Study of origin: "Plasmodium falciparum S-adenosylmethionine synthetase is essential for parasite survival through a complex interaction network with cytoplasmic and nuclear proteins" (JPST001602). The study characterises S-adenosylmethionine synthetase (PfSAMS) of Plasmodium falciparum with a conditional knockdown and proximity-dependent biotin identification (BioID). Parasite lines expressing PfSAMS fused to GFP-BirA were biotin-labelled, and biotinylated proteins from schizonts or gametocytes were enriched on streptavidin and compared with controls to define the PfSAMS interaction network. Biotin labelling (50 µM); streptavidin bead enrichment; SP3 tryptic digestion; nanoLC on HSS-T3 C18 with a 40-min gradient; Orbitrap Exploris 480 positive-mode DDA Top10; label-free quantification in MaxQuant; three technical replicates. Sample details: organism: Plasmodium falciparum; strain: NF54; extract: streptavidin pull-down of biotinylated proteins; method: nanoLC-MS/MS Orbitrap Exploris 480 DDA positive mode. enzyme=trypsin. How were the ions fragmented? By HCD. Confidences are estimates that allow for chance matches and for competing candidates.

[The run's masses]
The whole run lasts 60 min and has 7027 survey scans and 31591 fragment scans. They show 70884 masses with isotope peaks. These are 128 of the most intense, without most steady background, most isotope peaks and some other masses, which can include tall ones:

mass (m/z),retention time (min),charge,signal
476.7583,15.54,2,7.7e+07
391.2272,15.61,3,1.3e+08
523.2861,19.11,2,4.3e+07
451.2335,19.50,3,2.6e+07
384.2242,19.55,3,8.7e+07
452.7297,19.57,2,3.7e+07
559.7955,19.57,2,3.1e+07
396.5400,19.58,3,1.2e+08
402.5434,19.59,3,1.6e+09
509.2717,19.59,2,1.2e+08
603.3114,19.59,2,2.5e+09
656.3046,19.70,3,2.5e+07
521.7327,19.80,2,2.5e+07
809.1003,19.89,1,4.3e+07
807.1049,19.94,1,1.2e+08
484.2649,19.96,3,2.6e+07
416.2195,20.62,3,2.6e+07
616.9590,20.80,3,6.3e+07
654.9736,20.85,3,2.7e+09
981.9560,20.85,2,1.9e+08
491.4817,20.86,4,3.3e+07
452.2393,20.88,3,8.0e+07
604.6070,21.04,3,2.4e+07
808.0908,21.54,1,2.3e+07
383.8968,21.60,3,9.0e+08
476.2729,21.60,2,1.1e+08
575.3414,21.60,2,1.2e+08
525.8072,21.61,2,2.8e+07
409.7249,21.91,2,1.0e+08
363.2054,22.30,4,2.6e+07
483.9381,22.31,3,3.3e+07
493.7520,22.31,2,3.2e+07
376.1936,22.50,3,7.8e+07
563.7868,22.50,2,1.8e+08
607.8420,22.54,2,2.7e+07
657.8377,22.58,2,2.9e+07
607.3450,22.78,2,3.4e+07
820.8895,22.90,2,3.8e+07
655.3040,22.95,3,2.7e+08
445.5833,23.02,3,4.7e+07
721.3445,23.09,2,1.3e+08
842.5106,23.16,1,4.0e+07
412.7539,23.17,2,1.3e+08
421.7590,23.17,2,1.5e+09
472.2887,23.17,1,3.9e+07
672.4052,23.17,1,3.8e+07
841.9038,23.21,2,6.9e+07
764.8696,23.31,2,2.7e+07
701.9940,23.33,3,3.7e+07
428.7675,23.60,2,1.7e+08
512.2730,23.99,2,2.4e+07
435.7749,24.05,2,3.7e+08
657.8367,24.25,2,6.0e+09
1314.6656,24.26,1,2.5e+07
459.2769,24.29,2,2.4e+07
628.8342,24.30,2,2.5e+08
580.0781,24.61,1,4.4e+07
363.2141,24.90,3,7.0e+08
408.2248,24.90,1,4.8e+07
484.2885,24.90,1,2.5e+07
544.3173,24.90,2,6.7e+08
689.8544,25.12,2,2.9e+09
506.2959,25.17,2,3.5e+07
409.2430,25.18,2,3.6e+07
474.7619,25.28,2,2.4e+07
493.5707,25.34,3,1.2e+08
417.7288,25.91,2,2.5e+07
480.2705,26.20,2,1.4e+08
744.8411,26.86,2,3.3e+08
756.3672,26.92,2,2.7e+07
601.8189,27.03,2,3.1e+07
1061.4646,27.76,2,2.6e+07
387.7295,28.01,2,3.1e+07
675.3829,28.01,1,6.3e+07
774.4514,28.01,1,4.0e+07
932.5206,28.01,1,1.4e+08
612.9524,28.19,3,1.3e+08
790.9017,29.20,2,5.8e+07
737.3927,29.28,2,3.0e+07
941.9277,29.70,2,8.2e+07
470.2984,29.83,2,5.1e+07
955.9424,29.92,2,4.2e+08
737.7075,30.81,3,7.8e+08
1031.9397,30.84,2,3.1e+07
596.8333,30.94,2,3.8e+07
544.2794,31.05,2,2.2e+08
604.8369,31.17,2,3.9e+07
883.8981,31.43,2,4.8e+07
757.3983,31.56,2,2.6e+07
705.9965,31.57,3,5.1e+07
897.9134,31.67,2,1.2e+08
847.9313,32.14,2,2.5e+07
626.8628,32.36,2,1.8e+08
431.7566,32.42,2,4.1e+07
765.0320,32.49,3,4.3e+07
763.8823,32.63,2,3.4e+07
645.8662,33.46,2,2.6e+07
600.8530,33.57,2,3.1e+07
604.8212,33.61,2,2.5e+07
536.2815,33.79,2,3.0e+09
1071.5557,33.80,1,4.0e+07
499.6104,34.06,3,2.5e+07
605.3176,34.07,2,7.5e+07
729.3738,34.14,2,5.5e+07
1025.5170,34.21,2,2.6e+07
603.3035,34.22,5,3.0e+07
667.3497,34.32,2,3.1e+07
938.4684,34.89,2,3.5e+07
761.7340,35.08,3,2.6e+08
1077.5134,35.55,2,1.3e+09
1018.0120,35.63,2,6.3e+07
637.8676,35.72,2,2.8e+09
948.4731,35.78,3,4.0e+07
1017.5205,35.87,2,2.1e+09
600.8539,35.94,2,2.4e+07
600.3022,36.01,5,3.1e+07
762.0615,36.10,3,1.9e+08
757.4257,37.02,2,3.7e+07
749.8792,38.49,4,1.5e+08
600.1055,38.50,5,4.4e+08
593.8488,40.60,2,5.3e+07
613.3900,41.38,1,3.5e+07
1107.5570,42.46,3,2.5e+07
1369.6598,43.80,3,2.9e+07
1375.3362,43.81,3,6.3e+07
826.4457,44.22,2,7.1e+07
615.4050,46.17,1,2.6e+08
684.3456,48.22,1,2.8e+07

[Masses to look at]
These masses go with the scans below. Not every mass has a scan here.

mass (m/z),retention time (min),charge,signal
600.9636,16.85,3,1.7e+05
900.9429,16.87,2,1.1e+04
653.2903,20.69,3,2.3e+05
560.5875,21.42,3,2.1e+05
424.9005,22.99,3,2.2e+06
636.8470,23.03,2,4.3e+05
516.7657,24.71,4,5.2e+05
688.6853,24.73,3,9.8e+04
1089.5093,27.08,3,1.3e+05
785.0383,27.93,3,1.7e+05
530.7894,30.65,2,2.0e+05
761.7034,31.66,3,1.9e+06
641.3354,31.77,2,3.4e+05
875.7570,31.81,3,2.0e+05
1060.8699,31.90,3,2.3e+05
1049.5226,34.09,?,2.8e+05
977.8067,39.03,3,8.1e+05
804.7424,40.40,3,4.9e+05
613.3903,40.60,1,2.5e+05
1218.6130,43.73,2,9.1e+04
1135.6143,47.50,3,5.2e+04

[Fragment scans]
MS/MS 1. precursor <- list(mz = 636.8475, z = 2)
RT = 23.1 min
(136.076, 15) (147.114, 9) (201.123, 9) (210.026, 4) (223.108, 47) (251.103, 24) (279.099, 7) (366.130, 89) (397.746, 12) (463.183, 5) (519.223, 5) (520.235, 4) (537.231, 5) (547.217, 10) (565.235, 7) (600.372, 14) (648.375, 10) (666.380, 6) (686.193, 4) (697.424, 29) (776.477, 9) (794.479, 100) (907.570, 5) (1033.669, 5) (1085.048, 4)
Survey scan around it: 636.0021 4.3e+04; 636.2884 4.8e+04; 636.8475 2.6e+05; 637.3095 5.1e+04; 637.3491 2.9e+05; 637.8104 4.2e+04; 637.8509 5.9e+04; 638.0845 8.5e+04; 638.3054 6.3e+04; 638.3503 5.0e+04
Shortlist:
1. SYDIPPPKLDK - 99%
Fragment ions: imm Y = 136.076, y1 = 147.114, a2 = 223.108, b2 = 251.103, int. YD = 279.099, b3 = 366.130, y7²⁺ = 397.746, y5 = 600.372, int. PPPKLD = 648.375, y6 = 697.424, y7-H2O = 776.477, y7 = 794.479, y8 = 907.570

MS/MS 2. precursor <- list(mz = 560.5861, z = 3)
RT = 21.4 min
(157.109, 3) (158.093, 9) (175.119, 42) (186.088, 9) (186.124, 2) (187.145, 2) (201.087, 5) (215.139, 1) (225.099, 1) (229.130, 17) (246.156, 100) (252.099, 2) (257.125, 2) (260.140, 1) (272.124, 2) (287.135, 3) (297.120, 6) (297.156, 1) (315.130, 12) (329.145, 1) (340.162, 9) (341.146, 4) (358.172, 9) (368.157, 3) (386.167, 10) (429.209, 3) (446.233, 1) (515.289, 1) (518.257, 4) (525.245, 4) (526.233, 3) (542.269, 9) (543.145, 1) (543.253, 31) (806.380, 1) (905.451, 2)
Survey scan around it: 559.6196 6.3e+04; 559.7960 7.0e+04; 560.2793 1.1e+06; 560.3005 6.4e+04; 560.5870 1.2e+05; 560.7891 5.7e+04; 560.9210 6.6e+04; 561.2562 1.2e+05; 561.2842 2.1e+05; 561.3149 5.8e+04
Shortlist: none found

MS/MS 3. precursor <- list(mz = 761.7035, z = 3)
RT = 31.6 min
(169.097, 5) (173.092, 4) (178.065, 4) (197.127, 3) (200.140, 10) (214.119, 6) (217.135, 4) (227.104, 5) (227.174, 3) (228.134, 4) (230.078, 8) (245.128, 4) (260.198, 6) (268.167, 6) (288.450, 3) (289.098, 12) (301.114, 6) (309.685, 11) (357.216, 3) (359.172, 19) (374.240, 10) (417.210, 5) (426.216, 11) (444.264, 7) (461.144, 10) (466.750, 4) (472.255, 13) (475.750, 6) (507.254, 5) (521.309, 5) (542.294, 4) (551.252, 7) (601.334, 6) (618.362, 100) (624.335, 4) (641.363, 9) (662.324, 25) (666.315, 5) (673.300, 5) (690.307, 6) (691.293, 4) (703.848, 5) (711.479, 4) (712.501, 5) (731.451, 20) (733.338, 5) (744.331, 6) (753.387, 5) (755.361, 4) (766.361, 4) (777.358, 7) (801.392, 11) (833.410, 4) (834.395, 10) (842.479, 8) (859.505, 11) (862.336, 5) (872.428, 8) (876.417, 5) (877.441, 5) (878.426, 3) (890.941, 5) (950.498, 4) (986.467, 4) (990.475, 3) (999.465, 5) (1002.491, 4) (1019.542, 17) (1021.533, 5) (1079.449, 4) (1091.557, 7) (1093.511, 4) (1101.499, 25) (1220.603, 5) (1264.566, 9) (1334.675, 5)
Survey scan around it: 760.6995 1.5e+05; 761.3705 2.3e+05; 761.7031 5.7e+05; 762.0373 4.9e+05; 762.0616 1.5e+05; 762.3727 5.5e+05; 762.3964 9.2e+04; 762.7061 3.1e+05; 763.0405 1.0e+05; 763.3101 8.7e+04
Shortlist:
1. AKLNDVC[+57.0215]ANDYC[+57.0215]QIPFNLK - 99%
Fragment ions: b2 = 200.140, int. PF-CO = 217.135, int. LN = 228.134, int. ND = 230.078, int. PF = 245.128, y2 = 260.198, int. C[+57.0215]Q = 289.098, int. AND = 301.114, y5²⁺ = 309.685, y3-NH3 = 357.216, int. PFN = 359.172, y3 = 374.240, int. C[+57.0215]AND = 461.144, int. IPFN = 472.255, y4 = 521.309, b5 = 542.294, b10²⁺ = 551.252, y5-NH3 = 601.334, y5 = 618.362, b6-NH3 = 624.335, b6 = 641.363, y6 = 731.451, y12-NH3²⁺ = 733.338, b7 = 801.392, y7-NH3 = 842.479, y7 = 859.505, b8 = 872.428, b9 = 986.467, y8 = 1019.542, b10 = 1101.499, b11 = 1264.566

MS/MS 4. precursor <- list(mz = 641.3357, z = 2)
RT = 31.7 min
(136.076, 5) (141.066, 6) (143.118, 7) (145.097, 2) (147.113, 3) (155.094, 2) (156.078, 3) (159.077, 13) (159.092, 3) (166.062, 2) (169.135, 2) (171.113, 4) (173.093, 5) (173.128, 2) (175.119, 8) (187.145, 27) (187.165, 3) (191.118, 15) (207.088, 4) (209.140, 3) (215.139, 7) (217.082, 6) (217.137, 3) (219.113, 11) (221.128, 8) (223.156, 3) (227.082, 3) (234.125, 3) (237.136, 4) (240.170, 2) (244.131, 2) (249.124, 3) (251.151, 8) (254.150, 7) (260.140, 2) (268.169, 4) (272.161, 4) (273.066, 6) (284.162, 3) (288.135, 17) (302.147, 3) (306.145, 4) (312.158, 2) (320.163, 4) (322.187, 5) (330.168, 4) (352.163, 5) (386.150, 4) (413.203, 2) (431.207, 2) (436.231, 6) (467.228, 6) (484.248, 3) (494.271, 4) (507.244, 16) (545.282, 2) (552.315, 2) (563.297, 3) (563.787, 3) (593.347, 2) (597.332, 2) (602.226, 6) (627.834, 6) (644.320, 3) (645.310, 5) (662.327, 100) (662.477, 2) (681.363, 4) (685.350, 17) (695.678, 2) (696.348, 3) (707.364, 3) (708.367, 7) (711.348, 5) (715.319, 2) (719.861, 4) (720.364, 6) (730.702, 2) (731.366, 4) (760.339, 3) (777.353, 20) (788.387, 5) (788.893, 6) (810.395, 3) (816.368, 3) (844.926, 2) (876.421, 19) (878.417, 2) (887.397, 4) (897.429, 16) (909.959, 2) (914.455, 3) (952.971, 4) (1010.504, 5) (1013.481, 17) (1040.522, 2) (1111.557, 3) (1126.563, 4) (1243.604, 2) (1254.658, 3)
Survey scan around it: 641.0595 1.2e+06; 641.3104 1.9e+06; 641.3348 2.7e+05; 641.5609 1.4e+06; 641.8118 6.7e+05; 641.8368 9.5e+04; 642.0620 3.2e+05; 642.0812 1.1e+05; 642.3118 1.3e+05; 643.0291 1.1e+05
Shortlist:
1. GLTLSNC[+57.0215]TFLR - 90%
Fragment ions: a2 = 143.118, b2 = 171.113, y1 = 175.119, b3-H2O = 254.150, b3 = 272.161, y5 = 696.348, y6 = 810.395, y7 = 897.429, y8 = 1010.504, y9 = 1111.557

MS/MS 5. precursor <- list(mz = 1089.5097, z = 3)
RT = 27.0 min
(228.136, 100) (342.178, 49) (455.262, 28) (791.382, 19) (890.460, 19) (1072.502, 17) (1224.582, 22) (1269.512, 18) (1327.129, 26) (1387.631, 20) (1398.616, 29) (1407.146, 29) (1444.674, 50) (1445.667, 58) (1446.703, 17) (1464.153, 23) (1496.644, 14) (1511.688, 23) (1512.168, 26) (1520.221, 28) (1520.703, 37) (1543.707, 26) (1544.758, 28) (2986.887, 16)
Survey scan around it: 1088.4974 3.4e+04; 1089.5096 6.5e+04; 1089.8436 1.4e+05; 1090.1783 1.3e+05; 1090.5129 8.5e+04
Shortlist:
1. VQNLC[+57.0215]GDDTADHAVNIVGYGNYVNSEGEKK - 90%
Fragment ions: b2 = 228.136, b3 = 342.178, b4 = 455.262, y7 = 791.382, y8 = 890.460, y11 = 1224.582, y12 = 1387.631, y13 = 1444.674, y13+i = 1445.667, b14 = 1496.644, y28-NH3²⁺ = 1511.688

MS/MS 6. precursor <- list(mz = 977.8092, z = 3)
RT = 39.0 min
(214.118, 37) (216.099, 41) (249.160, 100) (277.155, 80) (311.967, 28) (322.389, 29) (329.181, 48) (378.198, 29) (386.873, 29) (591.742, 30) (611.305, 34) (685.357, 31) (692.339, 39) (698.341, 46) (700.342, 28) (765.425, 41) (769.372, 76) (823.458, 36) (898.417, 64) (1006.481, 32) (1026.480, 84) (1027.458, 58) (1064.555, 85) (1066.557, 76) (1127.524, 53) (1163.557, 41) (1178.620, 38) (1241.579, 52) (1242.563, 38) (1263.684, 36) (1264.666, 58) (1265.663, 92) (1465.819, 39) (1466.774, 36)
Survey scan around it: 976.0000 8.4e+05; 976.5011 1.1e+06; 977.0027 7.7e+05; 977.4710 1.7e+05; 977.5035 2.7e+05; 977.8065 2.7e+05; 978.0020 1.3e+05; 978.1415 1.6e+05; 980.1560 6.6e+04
Shortlist:
1. YLTNLFGYDKVLMMNTGAEASETAYK at M+1 - 90%
Fragment ions: a2 = 249.160, b2 = 277.155, int. LTN = 329.181, b3 = 378.198, y5 = 611.305, y6 = 698.341, y7 = 769.372, y8 = 898.417, y10 = 1026.480, y11 = 1127.524, y21²⁺ = 1163.557, y12 = 1241.579

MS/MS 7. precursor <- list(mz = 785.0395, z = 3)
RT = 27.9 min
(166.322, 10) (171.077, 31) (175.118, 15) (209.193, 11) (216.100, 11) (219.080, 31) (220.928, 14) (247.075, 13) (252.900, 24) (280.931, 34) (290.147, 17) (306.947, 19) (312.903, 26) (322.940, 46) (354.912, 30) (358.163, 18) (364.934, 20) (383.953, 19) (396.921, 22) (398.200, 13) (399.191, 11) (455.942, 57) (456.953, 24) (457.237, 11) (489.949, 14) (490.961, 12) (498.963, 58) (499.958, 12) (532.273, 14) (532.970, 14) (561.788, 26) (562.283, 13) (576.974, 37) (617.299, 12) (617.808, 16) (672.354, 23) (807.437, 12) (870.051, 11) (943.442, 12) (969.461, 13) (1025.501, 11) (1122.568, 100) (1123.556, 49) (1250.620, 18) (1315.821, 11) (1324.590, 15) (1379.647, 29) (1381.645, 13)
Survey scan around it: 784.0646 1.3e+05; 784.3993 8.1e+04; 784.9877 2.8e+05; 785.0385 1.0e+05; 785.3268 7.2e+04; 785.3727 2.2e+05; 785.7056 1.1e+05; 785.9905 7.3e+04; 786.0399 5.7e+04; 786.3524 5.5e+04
Shortlist:
1. QSTVGNC[+57.0215]NIEQPSMFKIEDR - 99%
Fragment ions: y1 = 175.118, b2 = 216.100, y2 = 290.147, int. IED = 358.163, b4-H2O = 398.200, b4-NH3 = 399.191, y4 = 532.273, y9²⁺ = 561.788, y10-NH3²⁺ = 617.299, y6 = 807.437, y16²⁺ = 969.461, y8 = 1025.501, y9 = 1122.568, y10 = 1250.620, y11 = 1379.647

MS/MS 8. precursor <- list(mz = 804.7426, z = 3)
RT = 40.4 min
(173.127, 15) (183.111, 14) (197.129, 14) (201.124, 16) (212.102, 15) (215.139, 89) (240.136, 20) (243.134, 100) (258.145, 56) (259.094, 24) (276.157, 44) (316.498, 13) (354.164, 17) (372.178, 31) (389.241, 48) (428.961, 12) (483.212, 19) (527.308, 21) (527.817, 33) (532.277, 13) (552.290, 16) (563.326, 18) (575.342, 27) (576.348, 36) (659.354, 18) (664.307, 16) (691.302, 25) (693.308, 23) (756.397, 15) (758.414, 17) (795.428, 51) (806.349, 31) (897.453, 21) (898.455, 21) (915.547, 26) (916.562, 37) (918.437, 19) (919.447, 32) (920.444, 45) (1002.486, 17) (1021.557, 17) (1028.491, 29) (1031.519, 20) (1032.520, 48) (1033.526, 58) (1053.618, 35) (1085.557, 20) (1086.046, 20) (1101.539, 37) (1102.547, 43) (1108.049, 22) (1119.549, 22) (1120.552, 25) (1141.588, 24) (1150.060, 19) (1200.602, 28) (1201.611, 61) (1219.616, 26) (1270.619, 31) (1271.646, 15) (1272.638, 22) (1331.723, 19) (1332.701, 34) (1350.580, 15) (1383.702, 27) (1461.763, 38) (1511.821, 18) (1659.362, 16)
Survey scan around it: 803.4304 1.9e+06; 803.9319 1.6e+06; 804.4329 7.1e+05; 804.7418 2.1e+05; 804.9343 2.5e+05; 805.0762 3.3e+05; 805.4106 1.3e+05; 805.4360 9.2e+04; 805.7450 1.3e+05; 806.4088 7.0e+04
Shortlist:
1. LEEVDDSLKLELMNYC[+57.0215]SLLK - 90%
Fragment ions: a2 = 215.139, b2 = 243.134, b3-H2O = 354.164, b3 = 372.178, y12²⁺ = 756.397, y7 = 897.453, y7+i = 898.455, y8 = 1028.491, y18²⁺ = 1085.557, y9 = 1141.588, y19²⁺ = 1150.060, y10 = 1270.619, b11 = 1271.646, b11+i = 1272.638, y11 = 1383.702, y12 = 1511.821

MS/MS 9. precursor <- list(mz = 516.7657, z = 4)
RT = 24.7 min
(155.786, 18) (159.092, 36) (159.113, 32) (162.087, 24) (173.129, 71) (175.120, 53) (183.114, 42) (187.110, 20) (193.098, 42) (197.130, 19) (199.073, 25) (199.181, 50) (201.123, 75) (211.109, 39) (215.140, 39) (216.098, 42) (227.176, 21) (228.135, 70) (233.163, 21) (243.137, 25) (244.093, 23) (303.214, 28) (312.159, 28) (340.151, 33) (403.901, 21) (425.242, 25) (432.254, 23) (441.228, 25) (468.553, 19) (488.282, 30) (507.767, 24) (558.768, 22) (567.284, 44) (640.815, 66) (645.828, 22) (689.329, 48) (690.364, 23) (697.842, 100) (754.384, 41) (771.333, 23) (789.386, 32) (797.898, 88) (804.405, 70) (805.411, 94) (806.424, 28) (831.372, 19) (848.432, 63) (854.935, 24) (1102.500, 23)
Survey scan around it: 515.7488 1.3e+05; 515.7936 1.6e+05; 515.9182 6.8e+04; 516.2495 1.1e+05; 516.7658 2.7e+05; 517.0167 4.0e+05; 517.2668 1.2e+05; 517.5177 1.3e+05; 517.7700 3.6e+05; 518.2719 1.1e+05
Shortlist:
1. LNELSLNFSNKNEEEKR - 99%
Fragment ions: y1 = 175.120, b2-NH3 = 211.109, b2 = 228.135, y2 = 303.214, b3-NH3 = 340.151, y3 = 432.254, y9-NH3²⁺ = 558.768, y9²⁺ = 567.284, y10²⁺ = 640.815, y11-NH3²⁺ = 689.329, y11²⁺ = 697.842, y12²⁺ = 754.384, y13-NH3²⁺ = 789.386, y13²⁺ = 797.898

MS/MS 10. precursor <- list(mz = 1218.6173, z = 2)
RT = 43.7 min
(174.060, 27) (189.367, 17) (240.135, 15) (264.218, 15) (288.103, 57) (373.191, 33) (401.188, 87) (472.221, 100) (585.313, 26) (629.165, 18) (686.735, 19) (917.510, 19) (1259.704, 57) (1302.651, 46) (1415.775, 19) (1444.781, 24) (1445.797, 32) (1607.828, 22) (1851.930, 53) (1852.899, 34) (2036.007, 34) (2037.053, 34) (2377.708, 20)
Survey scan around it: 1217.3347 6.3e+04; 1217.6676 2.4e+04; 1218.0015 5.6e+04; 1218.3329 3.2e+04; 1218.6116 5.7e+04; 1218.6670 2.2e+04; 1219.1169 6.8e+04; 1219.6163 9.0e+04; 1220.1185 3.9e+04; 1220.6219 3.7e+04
Shortlist:
1. [+42.0106]-MNIAIDEYGQPFVILREEEK - 90%
Fragment ions: b1 = 174.060, b2 = 288.103, a3 = 373.191, b3 = 401.188, b4 = 472.221, b5 = 585.313, y10 = 1259.704, y12 = 1444.781, y13 = 1607.828, y15 = 1851.930, y17 = 2036.007

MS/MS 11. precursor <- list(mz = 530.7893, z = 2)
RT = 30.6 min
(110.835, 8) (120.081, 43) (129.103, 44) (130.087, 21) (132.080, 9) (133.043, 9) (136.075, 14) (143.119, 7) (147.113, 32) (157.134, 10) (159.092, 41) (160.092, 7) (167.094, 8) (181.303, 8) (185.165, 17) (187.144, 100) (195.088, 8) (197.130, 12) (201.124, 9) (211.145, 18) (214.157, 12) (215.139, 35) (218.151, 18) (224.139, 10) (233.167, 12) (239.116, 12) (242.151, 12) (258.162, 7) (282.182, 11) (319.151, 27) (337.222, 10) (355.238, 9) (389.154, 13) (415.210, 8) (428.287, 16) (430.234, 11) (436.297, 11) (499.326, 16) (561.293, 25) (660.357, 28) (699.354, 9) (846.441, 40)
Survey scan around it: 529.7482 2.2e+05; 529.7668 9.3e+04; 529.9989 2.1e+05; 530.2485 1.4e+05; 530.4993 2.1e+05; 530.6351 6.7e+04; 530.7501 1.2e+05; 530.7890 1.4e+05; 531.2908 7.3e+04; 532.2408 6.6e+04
Shortlist:
1. TLWVGDLEK - 98%
Fragment ions: y1-H2O = 129.103, y1-NH3 = 130.087, y1 = 147.113, imm W = 159.092, a2 = 187.144, b2-H2O = 197.130, b2 = 215.139, y7-NH3²⁺ = 415.210, y5 = 561.293, y6 = 660.357, y7 = 846.441

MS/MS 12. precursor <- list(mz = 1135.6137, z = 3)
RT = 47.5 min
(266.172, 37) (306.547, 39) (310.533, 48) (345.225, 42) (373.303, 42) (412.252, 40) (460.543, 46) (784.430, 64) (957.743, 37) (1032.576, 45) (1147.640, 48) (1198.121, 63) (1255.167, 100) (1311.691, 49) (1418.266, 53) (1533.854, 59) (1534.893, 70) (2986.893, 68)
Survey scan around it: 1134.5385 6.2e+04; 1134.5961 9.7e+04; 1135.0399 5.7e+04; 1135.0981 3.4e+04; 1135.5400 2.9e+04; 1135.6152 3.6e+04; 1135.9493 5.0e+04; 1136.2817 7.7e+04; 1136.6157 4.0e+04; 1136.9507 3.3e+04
Shortlist:
1. ILESGANVILTTQGIDDMPLKYFVEAGAIAVR - 60%
2. something unlisted - 40%
Fragment ions: y3 = 345.225, b8 = 784.430, y10 = 1032.576, y22²⁺ = 1198.121, y14 = 1533.854

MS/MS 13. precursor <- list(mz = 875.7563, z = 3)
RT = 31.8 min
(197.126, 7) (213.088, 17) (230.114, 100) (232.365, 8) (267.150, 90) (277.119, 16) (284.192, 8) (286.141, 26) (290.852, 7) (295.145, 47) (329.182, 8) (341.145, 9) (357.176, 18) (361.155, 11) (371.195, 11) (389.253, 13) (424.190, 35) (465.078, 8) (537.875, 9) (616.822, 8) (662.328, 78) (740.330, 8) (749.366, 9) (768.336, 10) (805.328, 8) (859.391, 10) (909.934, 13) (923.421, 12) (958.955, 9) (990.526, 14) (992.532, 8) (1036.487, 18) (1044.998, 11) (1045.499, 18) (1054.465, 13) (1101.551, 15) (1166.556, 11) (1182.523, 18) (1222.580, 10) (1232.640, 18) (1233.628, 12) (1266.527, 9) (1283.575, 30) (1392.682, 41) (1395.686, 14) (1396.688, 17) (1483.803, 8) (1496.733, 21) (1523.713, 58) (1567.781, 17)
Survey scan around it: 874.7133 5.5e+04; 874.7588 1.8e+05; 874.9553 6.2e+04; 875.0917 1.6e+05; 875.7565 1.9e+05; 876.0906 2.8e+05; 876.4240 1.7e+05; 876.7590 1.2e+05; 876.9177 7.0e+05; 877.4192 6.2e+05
Shortlist:
1. FFEIGDVSYATYNQTDTNAVNKK - 90%
Fragment ions: a2 = 267.150, int. IGD = 286.141, b2 = 295.145, y3 = 389.253, b3 = 424.190, y11²⁺ = 616.822, y17²⁺ = 958.955, y9 = 990.526, y19-NH3²⁺ = 1036.487, y19²⁺ = 1044.998, y19²⁺+i = 1045.499, y20²⁺ = 1101.551, y11 = 1232.640, y12 = 1395.686, y12+i = 1396.688, y13 = 1496.733, y14 = 1567.781

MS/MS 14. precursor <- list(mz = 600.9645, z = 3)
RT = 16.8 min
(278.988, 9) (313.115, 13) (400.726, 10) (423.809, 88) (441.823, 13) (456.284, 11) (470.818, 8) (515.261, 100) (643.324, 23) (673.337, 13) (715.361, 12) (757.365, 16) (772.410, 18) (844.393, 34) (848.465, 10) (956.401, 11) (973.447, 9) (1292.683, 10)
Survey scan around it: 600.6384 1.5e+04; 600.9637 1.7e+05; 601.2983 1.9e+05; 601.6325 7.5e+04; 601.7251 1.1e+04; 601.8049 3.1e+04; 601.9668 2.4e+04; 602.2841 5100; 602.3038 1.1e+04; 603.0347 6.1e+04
Shortlist:
1. IDKVN[+0.9840]GSIESNQPNER - 90%
Fragment ions: b4 = 456.284, y4 = 515.261, y5 = 643.324, b7 = 715.361, y6 = 757.365, y7 = 844.393, y8-NH3 = 956.401, y8 = 973.447

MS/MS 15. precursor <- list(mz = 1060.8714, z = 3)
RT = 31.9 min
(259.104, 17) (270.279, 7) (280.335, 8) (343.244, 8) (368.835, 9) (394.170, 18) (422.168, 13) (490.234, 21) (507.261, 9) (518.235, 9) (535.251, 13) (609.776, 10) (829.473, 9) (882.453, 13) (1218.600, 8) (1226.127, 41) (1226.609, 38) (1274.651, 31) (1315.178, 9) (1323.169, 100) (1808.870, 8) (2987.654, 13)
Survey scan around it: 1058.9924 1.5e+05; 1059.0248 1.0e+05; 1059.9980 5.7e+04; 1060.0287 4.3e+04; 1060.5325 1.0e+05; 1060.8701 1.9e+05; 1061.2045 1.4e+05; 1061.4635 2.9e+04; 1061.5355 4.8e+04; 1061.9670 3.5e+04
Shortlist:
1. SGNYLPPPPTPENEGNSC[+57.0215]LGGVILTTPNRK at M+1 - 60%
2. something unlisted - 40%
Fragment ions: b3 = 259.104, a4 = 394.170, b4 = 422.168, b5 = 535.251, y23²⁺ = 1226.127, y24²⁺ = 1274.651, y25²⁺ = 1323.169

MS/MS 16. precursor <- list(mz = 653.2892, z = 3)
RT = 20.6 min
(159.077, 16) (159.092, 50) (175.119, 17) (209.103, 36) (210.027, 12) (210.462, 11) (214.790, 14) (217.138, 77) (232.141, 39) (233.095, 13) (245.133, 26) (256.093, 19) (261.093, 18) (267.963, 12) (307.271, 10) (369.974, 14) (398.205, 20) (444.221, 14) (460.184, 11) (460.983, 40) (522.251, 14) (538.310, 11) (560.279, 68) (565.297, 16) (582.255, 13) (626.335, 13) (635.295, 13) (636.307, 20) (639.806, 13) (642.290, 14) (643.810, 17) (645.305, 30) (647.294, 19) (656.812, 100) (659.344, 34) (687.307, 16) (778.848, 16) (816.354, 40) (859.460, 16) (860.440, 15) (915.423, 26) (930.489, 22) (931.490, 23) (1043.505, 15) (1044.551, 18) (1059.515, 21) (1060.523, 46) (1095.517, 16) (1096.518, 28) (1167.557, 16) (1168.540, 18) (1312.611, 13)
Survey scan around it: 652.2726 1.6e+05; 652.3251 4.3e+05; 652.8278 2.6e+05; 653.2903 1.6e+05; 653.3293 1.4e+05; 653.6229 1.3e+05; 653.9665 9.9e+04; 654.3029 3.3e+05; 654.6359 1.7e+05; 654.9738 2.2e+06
Shortlist:
1. ASDEGWPGDKVEENPDGR - 99%
Fragment ions: b2 = 159.077, imm W = 159.092, y1 = 175.119, y2 = 232.141, b3-H2O = 256.093, int. PGDK = 398.205, y4 = 444.221, parent-H2O³⁺ = 647.294, y12²⁺ = 656.812, y6 = 687.307, y7 = 816.354, y8 = 915.423, y9 = 1043.505, y12 = 1312.611

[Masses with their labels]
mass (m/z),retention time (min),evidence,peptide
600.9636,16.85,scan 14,IDKVN[+0.9840]GSIESNQPNER
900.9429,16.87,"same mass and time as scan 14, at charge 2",IDKVN[+0.9840]GSIESNQPNER
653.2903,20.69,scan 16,ASDEGWPGDKVEENPDGR
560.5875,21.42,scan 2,no label
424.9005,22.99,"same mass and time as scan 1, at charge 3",SYDIPPPKLDK
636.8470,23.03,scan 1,SYDIPPPKLDK
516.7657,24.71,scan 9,LNELSLNFSNKNEEEKR
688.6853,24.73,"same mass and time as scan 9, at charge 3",LNELSLNFSNKNEEEKR
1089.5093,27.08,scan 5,VQNLC[+57.0215]GDDTADHAVNIVGYGNYVNSEGEKK
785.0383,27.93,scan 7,QSTVGNC[+57.0215]NIEQPSMFKIEDR
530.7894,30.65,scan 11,TLWVGDLEK
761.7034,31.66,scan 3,AKLNDVC[+57.0215]ANDYC[+57.0215]QIPFNLK
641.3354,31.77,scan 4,GLTLSNC[+57.0215]TFLR
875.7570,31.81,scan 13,FFEIGDVSYATYNQTDTNAVNKK
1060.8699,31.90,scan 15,SGNYLPPPPTPENEGNSC[+57.0215]LGGVILTTPNRK at M+1 (uncertain)
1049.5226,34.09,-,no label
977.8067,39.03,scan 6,YLTNLFGYDKVLMMNTGAEASETAYK at M+1
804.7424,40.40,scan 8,LEEVDDSLKLELMNYC[+57.0215]SLLK
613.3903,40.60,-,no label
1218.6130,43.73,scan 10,[+42.0106]-MNIAIDEYGQPFVILREEEK
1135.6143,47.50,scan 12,ILESGANVILTTQGIDDMPLKYFVEAGAIAVR (uncertain)